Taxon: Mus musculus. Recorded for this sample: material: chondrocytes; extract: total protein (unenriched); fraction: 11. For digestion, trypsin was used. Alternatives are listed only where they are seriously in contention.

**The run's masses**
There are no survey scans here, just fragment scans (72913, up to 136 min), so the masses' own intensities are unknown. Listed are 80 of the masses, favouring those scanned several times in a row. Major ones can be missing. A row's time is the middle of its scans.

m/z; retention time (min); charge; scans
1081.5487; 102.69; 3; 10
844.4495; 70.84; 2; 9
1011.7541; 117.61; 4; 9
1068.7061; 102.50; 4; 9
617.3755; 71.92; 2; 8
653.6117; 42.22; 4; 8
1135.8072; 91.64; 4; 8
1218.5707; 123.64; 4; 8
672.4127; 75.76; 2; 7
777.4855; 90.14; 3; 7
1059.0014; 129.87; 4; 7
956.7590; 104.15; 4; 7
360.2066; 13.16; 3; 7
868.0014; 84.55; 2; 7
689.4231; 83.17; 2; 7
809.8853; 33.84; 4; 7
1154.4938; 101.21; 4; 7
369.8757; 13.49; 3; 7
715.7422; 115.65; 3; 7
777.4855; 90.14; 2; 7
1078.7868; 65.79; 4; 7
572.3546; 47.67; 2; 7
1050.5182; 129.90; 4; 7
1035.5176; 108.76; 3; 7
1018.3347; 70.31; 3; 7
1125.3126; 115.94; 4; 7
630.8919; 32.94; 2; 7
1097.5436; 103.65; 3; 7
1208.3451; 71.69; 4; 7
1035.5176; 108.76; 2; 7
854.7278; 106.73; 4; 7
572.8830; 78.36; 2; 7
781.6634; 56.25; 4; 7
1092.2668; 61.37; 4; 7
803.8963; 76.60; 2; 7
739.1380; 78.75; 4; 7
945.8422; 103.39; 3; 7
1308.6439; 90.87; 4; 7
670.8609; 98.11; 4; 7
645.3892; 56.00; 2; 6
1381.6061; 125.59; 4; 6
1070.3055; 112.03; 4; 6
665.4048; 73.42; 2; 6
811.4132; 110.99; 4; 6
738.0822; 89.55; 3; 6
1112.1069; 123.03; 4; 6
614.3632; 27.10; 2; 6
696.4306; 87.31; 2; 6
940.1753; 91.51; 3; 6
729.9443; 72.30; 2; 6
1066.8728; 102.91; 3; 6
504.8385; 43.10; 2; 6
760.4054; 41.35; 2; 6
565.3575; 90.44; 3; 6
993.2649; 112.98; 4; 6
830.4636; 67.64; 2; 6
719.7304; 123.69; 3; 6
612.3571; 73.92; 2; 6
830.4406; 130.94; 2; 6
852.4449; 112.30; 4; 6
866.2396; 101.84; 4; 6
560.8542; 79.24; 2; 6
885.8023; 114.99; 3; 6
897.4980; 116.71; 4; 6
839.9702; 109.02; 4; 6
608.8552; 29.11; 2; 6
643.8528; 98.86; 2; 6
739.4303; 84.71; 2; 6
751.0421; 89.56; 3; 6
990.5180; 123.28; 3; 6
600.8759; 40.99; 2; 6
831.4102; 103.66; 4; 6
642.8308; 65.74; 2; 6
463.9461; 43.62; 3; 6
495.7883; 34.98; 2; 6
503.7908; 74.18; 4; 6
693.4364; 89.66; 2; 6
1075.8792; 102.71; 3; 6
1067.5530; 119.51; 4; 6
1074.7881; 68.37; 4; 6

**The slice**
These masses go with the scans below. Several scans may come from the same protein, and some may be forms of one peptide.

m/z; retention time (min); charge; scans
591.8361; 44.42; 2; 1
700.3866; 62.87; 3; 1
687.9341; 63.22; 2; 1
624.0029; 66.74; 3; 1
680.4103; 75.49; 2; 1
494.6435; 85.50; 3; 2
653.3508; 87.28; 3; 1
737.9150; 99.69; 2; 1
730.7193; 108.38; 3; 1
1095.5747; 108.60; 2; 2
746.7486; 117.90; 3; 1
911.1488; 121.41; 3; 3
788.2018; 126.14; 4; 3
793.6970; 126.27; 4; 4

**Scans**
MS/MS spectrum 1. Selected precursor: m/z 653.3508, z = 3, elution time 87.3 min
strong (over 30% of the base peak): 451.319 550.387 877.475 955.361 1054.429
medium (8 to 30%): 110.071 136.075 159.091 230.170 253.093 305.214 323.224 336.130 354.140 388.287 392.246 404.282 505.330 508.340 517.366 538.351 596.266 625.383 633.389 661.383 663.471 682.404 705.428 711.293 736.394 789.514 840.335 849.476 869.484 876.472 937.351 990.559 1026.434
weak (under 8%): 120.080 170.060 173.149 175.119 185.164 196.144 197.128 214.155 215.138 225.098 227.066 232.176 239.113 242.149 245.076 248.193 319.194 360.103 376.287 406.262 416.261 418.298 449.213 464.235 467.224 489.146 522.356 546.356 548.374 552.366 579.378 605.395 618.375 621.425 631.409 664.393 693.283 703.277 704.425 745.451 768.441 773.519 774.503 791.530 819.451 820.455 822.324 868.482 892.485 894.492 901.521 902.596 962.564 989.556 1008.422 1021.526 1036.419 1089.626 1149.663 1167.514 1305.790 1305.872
Candidates:
* DHTLEDEDVIQIVK[TMTpro]: high, 99%
From: Developmentally-regulated GTP-binding protein 1 (Drg1, P32233)
Fragment matches: 451.32 y1 | 550.39 y2 | 663.47 y3 | 791.53 y4 | 253.09 b2 | 354.14 b3 | 467.22 b4 | 596.27 b5 | 711.29 b6 | 840.34 b7 | 955.36 b8 | 1054.43 b9 | 1167.51 b10 | 773.52 y4-18 | 774.50 y4-17 | 336.13 b3-18 | 449.21 b4-18 | 693.28 b6-18 | 822.32 b7-18 | 937.35 b8-18 | 1036.42 b9-18 | 225.10 a2 | 1026.43 a9 | 197.13 TL-18 internal | 214.16 IQ-28 internal | 215.14 TL internal | 227.07 ED-18 internal | 239.11 HT internal | 242.15 IQ internal | 245.08 ED internal | 360.10 DED internal | 489.15 EDED internal | 110.07 imm(H) | 305.21 cleaved tag

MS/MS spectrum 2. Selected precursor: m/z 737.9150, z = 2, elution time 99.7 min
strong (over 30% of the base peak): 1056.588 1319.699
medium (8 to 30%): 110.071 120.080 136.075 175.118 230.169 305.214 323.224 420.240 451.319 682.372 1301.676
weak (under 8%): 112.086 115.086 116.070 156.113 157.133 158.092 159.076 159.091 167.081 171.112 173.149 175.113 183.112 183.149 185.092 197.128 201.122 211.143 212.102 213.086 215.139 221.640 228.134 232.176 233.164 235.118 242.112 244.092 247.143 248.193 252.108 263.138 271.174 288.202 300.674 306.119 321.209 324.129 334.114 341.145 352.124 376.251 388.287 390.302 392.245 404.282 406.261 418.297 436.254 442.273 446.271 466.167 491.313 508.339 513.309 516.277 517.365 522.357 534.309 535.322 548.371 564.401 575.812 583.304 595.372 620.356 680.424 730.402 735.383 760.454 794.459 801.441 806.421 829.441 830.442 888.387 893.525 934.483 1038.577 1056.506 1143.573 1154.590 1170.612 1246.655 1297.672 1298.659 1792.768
Candidates:
* [TMTpro]-DYVFLSSALR: fairly high, 85%
* none of these: very low, 15%
From: D-glucuronyl C5-epimerase (Glce, Q9EPS3)
Fragment matches: 175.12 y1 | 288.20 y2 | 446.27 y4 | 420.24 b1 | 583.30 b2 | 682.37 b3 | 829.44 b4 | 158.09 y1-17 | 271.17 y2-17 | 516.28 y5-17 | 392.25 a1 | 801.44 a4 | 112.09 imm(R-17) | 120.08 imm(F) | 136.08 imm(Y) | 305.21 cleaved tag

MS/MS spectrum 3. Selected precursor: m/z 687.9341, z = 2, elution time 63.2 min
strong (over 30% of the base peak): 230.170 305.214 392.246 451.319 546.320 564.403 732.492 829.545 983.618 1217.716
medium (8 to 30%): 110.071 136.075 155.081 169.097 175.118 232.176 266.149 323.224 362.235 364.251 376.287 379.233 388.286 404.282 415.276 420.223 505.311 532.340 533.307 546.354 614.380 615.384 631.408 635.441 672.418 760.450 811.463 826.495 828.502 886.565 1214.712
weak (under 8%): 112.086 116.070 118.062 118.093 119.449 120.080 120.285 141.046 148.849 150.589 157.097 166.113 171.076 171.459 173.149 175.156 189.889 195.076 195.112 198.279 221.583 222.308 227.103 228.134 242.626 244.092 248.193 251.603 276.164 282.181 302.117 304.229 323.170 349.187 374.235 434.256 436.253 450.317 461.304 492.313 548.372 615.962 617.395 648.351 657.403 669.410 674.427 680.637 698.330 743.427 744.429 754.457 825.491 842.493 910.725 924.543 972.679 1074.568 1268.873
Candidates:
* [TMTpro]-SPGPPALK[TMTpro]: high, 99%
From: Interferon regulatory factor 2-binding protein 1 (Irf2bp1, Q8R3Y8)
Fragment matches: 451.32 y1 | 564.40 y2 | 635.44 y3 | 732.49 y4 | 829.55 y5 | 415.28 y5^2 | 886.57 y6 | 983.62 y7 | 492.31 y7^2 | 392.25 b1 | 546.32 b3 | 811.46 b6 | 924.54 b7 | 364.25 a1 | 461.30 a2 | 266.15 PPA internal | 282.18 PAL internal | 323.17 GPPA internal | 349.19 PGPP internal | 379.23 PPAL internal | 420.22 PGPPA internal | 533.31 PGPPAL internal | 305.21 cleaved tag

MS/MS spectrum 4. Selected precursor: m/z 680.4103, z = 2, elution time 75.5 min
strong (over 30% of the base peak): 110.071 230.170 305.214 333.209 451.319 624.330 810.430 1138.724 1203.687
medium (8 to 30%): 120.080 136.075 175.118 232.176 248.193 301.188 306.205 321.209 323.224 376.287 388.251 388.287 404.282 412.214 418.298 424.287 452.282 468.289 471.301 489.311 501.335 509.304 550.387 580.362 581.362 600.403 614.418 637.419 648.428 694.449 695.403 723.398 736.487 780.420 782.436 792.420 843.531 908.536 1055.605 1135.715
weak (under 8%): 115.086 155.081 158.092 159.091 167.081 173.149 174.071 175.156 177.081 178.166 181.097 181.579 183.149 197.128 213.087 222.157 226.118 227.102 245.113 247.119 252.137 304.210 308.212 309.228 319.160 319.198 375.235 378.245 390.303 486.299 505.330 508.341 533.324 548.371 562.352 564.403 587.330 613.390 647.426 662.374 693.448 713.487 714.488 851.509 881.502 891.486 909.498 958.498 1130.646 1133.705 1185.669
Candidates:
* [TMTpro]-FGDVSVK[TMTpro]: high, 99%
From: RNA-binding protein 15 (Rbm15, Q0VBL3)
Fragment matches: 451.32 y1 | 550.39 y2 | 637.42 y3 | 736.49 y4 | 851.51 y5 | 908.54 y6 | 452.28 b1 | 509.30 b2 | 624.33 b3 | 723.40 b4 | 810.43 b5 | 909.50 b6 | 792.42 b5-18 | 891.49 b6-18 | 424.29 a1 | 695.40 a4 | 782.44 a5 | 881.50 a6 | 120.08 imm(F) | 305.21 cleaved tag

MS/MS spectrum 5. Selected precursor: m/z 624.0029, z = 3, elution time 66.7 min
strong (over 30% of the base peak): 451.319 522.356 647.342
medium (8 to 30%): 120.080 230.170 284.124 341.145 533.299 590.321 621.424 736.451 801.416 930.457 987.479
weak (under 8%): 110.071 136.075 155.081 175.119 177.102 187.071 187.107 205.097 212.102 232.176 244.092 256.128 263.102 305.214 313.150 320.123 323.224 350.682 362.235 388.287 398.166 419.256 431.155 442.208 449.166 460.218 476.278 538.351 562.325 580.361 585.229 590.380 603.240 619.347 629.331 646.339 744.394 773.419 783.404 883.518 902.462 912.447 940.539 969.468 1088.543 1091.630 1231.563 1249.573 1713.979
Candidates:
* [TMTpro]-GGGGGGPGEGFDVAK[TMTpro]: high, 99%
From: Developmentally-regulated GTP-binding protein 1 (Drg1, P32233)
Fragment matches: 451.32 y1 | 522.36 y2 | 621.42 y3 | 736.45 y4 | 883.52 y5 | 940.54 y6 | 362.24 b1 | 419.26 b2 | 476.28 b3 | 533.30 b4 | 590.32 b5 | 647.34 b6 | 744.39 b7 | 801.42 b8 | 930.46 b9 | 987.48 b10 | 1249.57 b12 | 629.33 b6-18 | 783.40 b8-18 | 912.45 b9-18 | 969.47 b10-18 | 1231.56 b12-18 | 562.33 a5 | 619.35 a6 | 773.42 a8 | 902.46 a9 | 155.08 GP internal | 177.10 GF-28 internal | 187.07 GE internal | 205.10 GF internal | 212.10 GGP internal | 244.09 GEG internal | 263.10 FD internal | 284.12 PGE internal | 320.12 GFD internal | 341.15 GPGE internal | 449.17 EGFD internal | 603.24 PGEGFD internal | 120.08 imm(F) | 305.21 cleaved tag

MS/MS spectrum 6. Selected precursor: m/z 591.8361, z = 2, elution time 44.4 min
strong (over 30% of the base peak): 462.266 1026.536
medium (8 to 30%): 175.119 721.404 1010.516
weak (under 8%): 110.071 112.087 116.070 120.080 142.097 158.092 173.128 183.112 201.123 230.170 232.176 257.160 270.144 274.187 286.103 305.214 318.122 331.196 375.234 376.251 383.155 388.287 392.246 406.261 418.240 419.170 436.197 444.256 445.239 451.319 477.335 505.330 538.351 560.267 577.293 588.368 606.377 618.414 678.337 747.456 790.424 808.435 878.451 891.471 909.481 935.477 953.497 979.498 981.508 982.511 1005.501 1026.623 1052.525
Candidates:
* [TMTpro]-SLTDSTVR: high, 99%
From: DBH-like monooxygenase protein 1 (Moxd1, Q9CXI3)
Fragment matches: 175.12 y1 | 274.19 y2 | 375.23 y3 | 462.27 y4 | 577.29 y5 | 678.34 y6 | 392.25 b1 | 505.33 b2 | 606.38 b3 | 721.40 b4 | 808.44 b5 | 909.48 b6 | 158.09 y1-17 | 257.16 y2-17 | 444.26 y4-18 | 445.24 y4-17 | 560.27 y5-17 | 588.37 b3-18 | 790.42 b5-18 | 891.47 b6-18 | 477.34 a2 | 112.09 imm(R-17) | 305.21 cleaved tag

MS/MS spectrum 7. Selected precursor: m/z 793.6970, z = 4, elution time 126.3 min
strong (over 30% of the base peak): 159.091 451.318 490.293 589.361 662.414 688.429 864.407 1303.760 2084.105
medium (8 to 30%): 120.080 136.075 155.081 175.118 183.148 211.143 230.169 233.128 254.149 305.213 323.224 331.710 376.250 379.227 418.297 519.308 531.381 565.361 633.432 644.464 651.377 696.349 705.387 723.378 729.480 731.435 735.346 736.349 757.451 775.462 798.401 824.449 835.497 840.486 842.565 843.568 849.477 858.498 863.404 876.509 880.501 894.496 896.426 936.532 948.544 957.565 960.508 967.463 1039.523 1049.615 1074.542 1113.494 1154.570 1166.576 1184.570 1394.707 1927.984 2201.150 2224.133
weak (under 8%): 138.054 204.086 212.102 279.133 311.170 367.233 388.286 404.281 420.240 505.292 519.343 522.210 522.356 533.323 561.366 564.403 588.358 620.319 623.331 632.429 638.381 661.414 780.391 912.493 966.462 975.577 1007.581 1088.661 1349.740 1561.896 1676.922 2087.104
Candidates: none found

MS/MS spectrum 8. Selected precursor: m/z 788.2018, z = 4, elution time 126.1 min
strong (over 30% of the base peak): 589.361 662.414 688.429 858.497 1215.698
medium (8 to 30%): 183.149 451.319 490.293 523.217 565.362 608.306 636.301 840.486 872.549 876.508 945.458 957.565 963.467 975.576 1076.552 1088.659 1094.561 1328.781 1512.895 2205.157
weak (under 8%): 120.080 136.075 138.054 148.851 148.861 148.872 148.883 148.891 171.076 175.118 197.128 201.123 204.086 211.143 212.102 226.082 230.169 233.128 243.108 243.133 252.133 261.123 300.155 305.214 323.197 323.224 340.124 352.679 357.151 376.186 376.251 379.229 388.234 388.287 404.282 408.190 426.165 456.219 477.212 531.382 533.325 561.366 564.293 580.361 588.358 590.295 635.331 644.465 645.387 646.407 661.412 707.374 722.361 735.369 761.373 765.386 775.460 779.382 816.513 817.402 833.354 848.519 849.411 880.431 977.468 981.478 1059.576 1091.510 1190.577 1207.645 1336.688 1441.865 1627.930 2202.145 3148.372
Candidates:
* [TMTpro]-ANVVSTVLPYFDLVNQNVPIPNK[TMTpro]: high, 99%
From: DBH-like monooxygenase protein 1 (Moxd1, Q9CXI3)
Fragment matches: 451.32 y1 | 565.36 y2 | 662.41 y3 | 872.55 y5 | 376.25 b1 | 490.29 b2 | 589.36 b3 | 688.43 b4 | 775.46 b5 | 876.51 b6 | 975.58 b7 | 1088.66 b8 | 645.39 y3-17 | 323.20 y3-17^2 | 858.50 b6-18 | 957.57 b7-18 | 561.37 a3 | 848.52 a6 | 183.15 LP-28 internal | 197.13 VP internal | 201.12 TV internal | 211.14 LP internal | 212.10 PN internal | 233.13 PY-28 internal | 243.11 NQ internal | 261.12 PY internal | 357.15 NQN internal | 376.19 FDL internal | 408.19 PYF internal | 426.17 YFD internal | 456.22 VNQN internal | 523.22 PYFD internal | 636.30 PYFDL internal | 735.37 PYFDLV internal | 120.08 imm(F) | 136.08 imm(Y) | 305.21 cleaved tag

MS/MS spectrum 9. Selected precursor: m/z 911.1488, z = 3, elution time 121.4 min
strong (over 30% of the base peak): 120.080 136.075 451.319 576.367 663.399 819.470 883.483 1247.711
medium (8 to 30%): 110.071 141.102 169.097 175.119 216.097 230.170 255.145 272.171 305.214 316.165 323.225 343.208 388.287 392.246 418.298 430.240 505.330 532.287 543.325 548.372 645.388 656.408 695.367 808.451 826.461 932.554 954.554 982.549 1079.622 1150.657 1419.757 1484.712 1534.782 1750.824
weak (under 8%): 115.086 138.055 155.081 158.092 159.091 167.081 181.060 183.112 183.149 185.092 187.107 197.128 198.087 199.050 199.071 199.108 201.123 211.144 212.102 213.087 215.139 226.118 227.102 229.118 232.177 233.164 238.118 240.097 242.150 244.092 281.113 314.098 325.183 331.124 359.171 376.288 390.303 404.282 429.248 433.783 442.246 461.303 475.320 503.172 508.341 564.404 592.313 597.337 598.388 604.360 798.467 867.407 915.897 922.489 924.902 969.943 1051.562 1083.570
Candidates:
* [TMTpro]-SLASYGVSQDGDPAFLYLLSAPR: high, 99%
From: Sharpin (Sharpin, Q91WA6)
Fragment matches: 175.12 y1 | 272.17 y2 | 343.21 y3 | 430.24 y4 | 543.33 y5 | 656.41 y6 | 819.47 y7 | 932.55 y8 | 1079.62 y9 | 1150.66 y10 | 1247.71 y11 | 1419.76 y13 | 1534.78 y14 | 392.25 b1 | 505.33 b2 | 576.37 b3 | 663.40 b4 | 826.46 b5 | 883.48 b6 | 982.55 b7 | 1484.71 b12 | 158.09 y1-17 | 255.15 y2-17 | 645.39 b4-18 | 808.45 b5-18 | 1051.56 b8-18 | 548.37 a3 | 798.47 a5 | 954.55 a7 | 141.10 PA-28 internal | 169.10 PA internal | 183.11 LS-18 internal | 185.09 DP-28 internal | 187.11 VS internal | 198.09 SQ-18 internal | 201.12 LS internal | 213.09 DP internal | 216.10 SQ internal | 244.09 QD internal | 316.17 PAF internal | 331.12 SQD internal | 429.25 PAFL internal | 592.31 PAFLY internal | 120.08 imm(F) | 136.08 imm(Y) | 305.21 cleaved tag

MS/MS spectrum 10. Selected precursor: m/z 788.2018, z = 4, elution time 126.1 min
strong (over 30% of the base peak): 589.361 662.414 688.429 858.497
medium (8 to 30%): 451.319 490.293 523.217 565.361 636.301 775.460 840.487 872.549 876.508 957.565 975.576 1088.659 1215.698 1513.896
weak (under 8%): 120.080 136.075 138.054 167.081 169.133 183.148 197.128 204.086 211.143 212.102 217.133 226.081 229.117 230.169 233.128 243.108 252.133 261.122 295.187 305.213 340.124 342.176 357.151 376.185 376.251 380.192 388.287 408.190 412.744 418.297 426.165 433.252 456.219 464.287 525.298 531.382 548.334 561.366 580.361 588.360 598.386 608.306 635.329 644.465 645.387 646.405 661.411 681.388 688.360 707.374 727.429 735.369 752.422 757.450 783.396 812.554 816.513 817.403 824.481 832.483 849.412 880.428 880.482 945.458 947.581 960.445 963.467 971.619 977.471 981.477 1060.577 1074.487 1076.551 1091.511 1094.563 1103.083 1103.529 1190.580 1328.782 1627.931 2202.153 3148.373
Same precursor as scan 8 and at about the same time. Recurring here: scan 8's b5, b6, b7, b8, y1, y2, y3 and y5.
Candidates:
* [TMTpro]-ANVVSTVLPYFDLVNQNVPIPNK[TMTpro]: high, 99%
From: DBH-like monooxygenase protein 1 (Moxd1, Q9CXI3)
Fragment matches: 451.32 y1 | 565.36 y2 | 662.41 y3 | 872.55 y5 | 971.62 y6 | 376.25 b1 | 490.29 b2 | 589.36 b3 | 688.43 b4 | 775.46 b5 | 876.51 b6 | 975.58 b7 | 1088.66 b8 | 548.33 y2-17 | 645.39 y3-17 | 757.45 b5-18 | 858.50 b6-18 | 957.57 b7-18 | 561.37 a3 | 947.58 a7 | 169.13 VP-28 internal | 183.15 LP-28 internal | 197.13 VP internal | 211.14 LP internal | 212.10 PN internal | 229.12 DL internal | 233.13 PY-28 internal | 243.11 NQ internal | 261.12 PY internal | 342.18 VNQ internal | 357.15 NQN internal | 376.19 FDL internal | 408.19 PYF internal | 426.17 YFD internal | 456.22 VNQN internal | 523.22 PYFD internal | 636.30 PYFDL internal | 735.37 PYFDLV internal | 120.08 imm(F) | 136.08 imm(Y) | 305.21 cleaved tag

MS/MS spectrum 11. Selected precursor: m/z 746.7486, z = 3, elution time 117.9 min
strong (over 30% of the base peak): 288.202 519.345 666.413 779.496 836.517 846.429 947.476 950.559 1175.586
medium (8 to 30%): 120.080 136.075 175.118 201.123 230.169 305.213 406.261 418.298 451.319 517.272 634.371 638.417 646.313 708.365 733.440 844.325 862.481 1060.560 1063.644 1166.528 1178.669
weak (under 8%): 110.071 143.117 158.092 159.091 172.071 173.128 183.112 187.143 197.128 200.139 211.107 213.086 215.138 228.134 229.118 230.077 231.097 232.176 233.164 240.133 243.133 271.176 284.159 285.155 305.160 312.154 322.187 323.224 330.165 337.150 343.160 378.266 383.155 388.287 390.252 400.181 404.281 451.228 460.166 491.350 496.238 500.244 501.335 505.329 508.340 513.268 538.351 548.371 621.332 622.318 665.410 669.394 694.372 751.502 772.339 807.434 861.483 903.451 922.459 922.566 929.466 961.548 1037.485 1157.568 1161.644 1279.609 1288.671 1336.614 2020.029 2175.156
Candidates:
* [TMTpro]-TLFLGNLDITVTENDLR: high, 99%
From: RNA-binding protein 15 (Rbm15, Q0VBL3)
Fragment matches: 175.12 y1 | 288.20 y2 | 517.27 y4 | 646.31 y5 | 846.43 y7 | 947.48 y8 | 1060.56 y9 | 1175.59 y10 | 1288.67 y11 | 406.26 b1 | 519.35 b2 | 666.41 b3 | 779.50 b4 | 836.52 b5 | 950.56 b6 | 1063.64 b7 | 1178.67 b8 | 158.09 y1-17 | 271.18 y2-17 | 500.24 y4-17 | 929.47 y8-18 | 1157.57 y10-18 | 501.34 b2-18 | 1161.64 b8-17 | 378.27 a1 | 491.35 a2 | 638.42 a3 | 751.50 a4 | 922.57 a6 | 172.07 GN internal | 173.13 TV-28 internal | 183.11 TV-18 internal | 187.14 IT-28 internal | 197.13 IT-18 internal | 200.14 NL-28 internal | 201.12 TV internal | 213.09 TE-18 internal | 215.14 IT internal | 228.13 NL internal | 229.12 LD internal | 230.08 ND internal | 231.10 TE internal | 285.16 LGN internal | 312.15 DIT-18 internal | 330.17 DIT internal | 343.16 NLD internal | 400.18 GNLD internal | 460.17 TEND internal | 120.08 imm(F) | 305.21 cleaved tag
Probable second peptide in the scan: [TMTpro]-SLEVEVLEDDVSAVEFR (3+), giving 322.19 y2 | 451.23 y3 | 505.33 b2 | 621.33 y5 | 634.37 b3 | 708.37 y6 | 733.44 b4 | 807.43 y7 | 862.48 b5 | 922.46 y8 | 961.55 b6 | 1037.49 y9 | 1166.53 y10 | 1279.61 y11

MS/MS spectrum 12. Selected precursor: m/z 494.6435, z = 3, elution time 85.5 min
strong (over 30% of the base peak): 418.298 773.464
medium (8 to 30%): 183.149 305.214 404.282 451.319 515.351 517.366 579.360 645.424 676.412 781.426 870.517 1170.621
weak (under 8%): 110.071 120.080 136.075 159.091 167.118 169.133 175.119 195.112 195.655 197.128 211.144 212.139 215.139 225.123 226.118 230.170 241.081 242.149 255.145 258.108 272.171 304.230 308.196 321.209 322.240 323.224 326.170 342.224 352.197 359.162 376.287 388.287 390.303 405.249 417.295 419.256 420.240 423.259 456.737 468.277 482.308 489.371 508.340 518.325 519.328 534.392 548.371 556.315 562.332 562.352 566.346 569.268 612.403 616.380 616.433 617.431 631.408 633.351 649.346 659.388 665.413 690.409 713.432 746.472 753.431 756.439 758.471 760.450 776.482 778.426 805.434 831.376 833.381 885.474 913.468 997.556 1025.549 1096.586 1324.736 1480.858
Candidates:
* [TMTpro]-LPPPPPPPLPR: high, 99%
From: RNA-binding protein 15 (Rbm15, Q0VBL3)
Fragment matches: 175.12 y1 | 272.17 y2 | 482.31 y4 | 579.36 y5 | 676.41 y6 | 773.46 y7 | 870.52 y8 | 418.30 b1 | 515.35 b2 | 612.40 b3 | 255.15 y2-17 | 562.33 y5-17 | 659.39 y6-17 | 756.44 y7-17 | 390.30 a1 | 167.12 PP-28 internal | 183.15 PL-28 internal | 195.11 PP internal | 211.14 PL internal | 308.20 PPL internal | 405.25 PPPL internal | 305.21 cleaved tag

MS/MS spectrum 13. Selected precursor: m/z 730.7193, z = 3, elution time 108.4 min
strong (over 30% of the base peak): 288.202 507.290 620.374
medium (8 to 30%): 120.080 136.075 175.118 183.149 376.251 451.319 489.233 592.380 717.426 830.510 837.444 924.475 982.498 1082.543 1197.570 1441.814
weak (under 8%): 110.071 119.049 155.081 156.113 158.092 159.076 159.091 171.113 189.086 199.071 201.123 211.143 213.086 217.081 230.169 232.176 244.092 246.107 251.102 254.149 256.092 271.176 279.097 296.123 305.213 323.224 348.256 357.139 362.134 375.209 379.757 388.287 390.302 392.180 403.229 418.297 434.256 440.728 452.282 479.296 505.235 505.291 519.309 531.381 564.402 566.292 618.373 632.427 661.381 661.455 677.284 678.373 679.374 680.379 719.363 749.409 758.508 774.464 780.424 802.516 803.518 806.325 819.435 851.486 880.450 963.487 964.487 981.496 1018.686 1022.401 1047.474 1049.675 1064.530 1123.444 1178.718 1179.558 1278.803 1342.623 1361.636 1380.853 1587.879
Candidates:
* [TMTpro]-AMLPLYDTGSGTIYDLR: high, 99%
From: D-glucuronyl C5-epimerase (Glce, Q9EPS3)
Fragment matches: 175.12 y1 | 288.20 y2 | 403.23 y3 | 566.29 y4 | 679.37 y5 | 780.42 y6 | 837.44 y7 | 924.48 y8 | 981.50 y9 | 1082.54 y10 | 1197.57 y11 | 376.25 b1 | 507.29 b2 | 620.37 b3 | 717.43 b4 | 830.51 b5 | 158.09 y1-17 | 271.18 y2-17 | 819.44 y7-18 | 963.49 y9-18 | 1064.53 y10-18 | 1179.56 y11-18 | 1342.62 y12-18 | 348.26 a1 | 479.30 a2 | 592.38 a3 | 802.52 a5 | 159.08 TG internal | 183.15 LP-28 internal | 189.09 DT-28 internal | 199.07 DT-18 internal | 211.14 LP internal | 217.08 DT internal | 246.11 TGS internal | 251.10 YD-28 internal | 279.10 YD internal | 392.18 LYD internal | 489.23 PLYD internal | 136.08 imm(Y) | 305.21 cleaved tag | 964.49 y9-18 isotope

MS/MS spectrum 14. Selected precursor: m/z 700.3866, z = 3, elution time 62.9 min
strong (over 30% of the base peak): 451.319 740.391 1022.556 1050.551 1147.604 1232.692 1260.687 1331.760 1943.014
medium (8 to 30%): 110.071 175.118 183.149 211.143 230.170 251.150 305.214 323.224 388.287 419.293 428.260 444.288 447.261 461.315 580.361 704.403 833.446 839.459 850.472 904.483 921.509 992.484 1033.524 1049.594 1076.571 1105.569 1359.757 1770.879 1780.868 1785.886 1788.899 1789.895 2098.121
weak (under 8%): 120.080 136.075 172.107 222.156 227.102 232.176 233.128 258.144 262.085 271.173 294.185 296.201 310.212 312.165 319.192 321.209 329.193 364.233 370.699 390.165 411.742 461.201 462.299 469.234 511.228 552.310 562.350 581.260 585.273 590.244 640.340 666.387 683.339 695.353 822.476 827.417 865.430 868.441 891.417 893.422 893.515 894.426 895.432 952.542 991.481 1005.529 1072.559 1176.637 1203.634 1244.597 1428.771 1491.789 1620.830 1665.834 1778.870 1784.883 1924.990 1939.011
Candidates:
* [TMTpro]-RPYEAEPLVC[Carbamidomethyl]EK[TMTpro]: high, 99%
From: DBH-like monooxygenase protein 1 (Moxd1, Q9CXI3)
Fragment matches: 451.32 y1 | 580.36 y2 | 740.39 y3 | 370.70 y3^2 | 839.46 y4 | 952.54 y5 | 1049.59 y6 | 461.32 b1 | 850.47 b4 | 921.51 b5 | 1050.55 b6 | 1147.60 b7 | 1260.69 b8 | 1359.76 b9 | 562.35 y2-18 | 1620.83 y11-18 | 271.17 b2-17^2 | 704.40 b3-17 | 833.45 b4-17 | 904.48 b5-17 | 1033.52 b6-17 | 822.48 a4 | 893.52 a5 | 1022.56 a6 | 1232.69 a8 | 1331.76 a9 | 183.15 PL-28 internal | 211.14 PL internal | 227.10 EP internal | 310.21 PLV internal | 390.17 PYE internal | 461.20 PYEA internal | 590.24 PYEAE internal | 136.08 imm(Y) | 305.21 cleaved tag

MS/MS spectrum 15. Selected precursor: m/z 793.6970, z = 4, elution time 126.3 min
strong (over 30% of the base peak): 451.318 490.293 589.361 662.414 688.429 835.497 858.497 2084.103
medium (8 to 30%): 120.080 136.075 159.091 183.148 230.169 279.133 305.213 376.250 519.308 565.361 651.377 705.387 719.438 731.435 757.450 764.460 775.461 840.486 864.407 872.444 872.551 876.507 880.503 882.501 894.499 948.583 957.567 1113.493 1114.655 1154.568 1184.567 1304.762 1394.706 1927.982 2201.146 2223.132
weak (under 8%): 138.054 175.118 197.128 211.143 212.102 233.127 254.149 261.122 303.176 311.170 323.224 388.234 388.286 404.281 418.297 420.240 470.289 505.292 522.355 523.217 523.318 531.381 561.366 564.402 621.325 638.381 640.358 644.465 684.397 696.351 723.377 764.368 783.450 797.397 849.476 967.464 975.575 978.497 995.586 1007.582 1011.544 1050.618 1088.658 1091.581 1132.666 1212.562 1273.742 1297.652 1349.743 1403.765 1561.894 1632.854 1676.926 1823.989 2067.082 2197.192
Relative to scan 8, the neutral mass is about 21.98 Da heavier. Shared peaks include that scan's b5, b6, b7, b8, y1, y2, y3 and y5.
Candidates:
* [TMTpro]-ANVVSTVLPYFDLVNQNVPIPNK[TMTpro], carrying a sodium ion in place of a proton (+21.982 Da) at an undetermined site: fairly high, 90%
From: DBH-like monooxygenase protein 1 (Moxd1, Q9CXI3)
Fragment matches: 451.32 y1 | 565.36 y2 | 662.41 y3 | 872.55 y5 | 1676.93 y12 | 1823.99 y13 | 2084.10 y15 | 2197.19 y16 | 376.25 b1 | 490.29 b2 | 589.36 b3 | 688.43 b4 | 775.46 b5 | 876.51 b6 | 975.58 b7 | 1088.66 b8 | 1632.85 b12 | 2201.15 b17 | 2067.08 y15-17 | 757.45 b5-18 | 858.50 b6-18 | 957.57 b7-18 | 561.37 a3 | 183.15 LP-28 internal | 197.13 VP internal | 211.14 LP internal | 212.10 PN internal | 233.13 PY-28 internal | 261.12 PY internal | 311.17 NVP internal | 120.08 imm(F) | 136.08 imm(Y) | 305.21 cleaved tag

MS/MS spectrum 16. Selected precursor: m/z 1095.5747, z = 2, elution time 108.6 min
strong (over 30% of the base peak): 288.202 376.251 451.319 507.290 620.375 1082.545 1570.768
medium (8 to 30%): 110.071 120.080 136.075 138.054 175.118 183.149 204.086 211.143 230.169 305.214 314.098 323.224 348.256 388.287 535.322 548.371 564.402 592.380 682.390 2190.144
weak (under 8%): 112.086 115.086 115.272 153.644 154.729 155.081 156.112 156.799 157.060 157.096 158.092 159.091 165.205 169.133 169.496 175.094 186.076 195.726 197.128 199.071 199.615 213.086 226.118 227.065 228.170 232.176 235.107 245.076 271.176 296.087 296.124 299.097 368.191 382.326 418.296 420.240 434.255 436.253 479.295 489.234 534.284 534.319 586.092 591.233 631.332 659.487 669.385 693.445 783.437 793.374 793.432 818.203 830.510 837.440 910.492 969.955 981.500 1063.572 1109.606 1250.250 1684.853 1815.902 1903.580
Same neutral mass as scan 13, at another charge and at about the same time. Shared peaks include scan 13's b2, b3, b5, y1, y2, y7, y9 and y10.
Candidates:
* [TMTpro]-AMLPLYDTGSGTIYDLR: high, 99%
From: D-glucuronyl C5-epimerase (Glce, Q9EPS3)
Fragment matches: 175.12 y1 | 288.20 y2 | 837.44 y7 | 981.50 y9 | 1082.55 y10 | 1570.77 y14 | 376.25 b1 | 507.29 b2 | 620.38 b3 | 830.51 b5 | 158.09 y1-17 | 271.18 y2-17 | 348.26 a1 | 479.30 a2 | 592.38 a3 | 2190.14 prec | 183.15 LP-28 internal | 211.14 LP internal | 489.23 PLYD internal | 112.09 imm(R-17) | 136.08 imm(Y) | 305.21 cleaved tag

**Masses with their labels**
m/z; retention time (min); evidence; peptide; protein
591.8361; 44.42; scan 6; [TMTpro]-SLTDSTVR; Moxd1
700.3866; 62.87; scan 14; [TMTpro]-RPYEAEPLVC[Carbamidomethyl]EK[TMTpro]; Moxd1
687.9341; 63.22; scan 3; [TMTpro]-SPGPPALK[TMTpro]; Irf2bp1
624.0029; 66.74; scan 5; [TMTpro]-GGGGGGPGEGFDVAK[TMTpro]; Drg1
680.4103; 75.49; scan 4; [TMTpro]-FGDVSVK[TMTpro]; Rbm15
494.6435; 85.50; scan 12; [TMTpro]-LPPPPPPPLPR; Rbm15
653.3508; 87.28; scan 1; DHTLEDEDVIQIVK[TMTpro]; Drg1
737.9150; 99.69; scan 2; [TMTpro]-DYVFLSSALR; Glce
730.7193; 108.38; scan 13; [TMTpro]-AMLPLYDTGSGTIYDLR; Glce
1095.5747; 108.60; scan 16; [TMTpro]-AMLPLYDTGSGTIYDLR; Glce
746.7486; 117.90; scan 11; [TMTpro]-TLFLGNLDITVTENDLR; Rbm15
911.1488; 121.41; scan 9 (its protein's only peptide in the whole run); [TMTpro]-SLASYGVSQDGDPAFLYLLSAPR; Sharpin (rests on one peptide)
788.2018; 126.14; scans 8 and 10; [TMTpro]-ANVVSTVLPYFDLVNQNVPIPNK[TMTpro]; Moxd1
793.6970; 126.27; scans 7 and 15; [TMTpro]-ANVVSTVLPYFDLVNQNVPIPNK[TMTpro] plus a sodium ion in place of a proton (+21.982 Da), site not determined; Moxd1

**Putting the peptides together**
- Scans 1 and 5: 2 peptides of Developmentally-regulated GTP-binding protein 1 (Drg1, P32233). These scans cover residues 47-61 and 353-366 of its 367 residues.
- Scans 2, 13 and 16: 2 peptides of D-glucuronyl C5-epimerase (Glce, Q9EPS3). These scans cover residues 464-473 and 548-564 of its 618 residues.
- Scans 4, 11 and 12: 3 peptides of RNA-binding protein 15 (Rbm15, Q0VBL3). These scans cover residues 196-202, 314-324 and 374-390 of its 962 residues.
- Scans 6, 8, 10, 14 and 15: 3 peptides of DBH-like monooxygenase protein 1 (Moxd1, Q9CXI3). These scans cover residues 135-142, 177-199 and 572-583 of its 613 residues.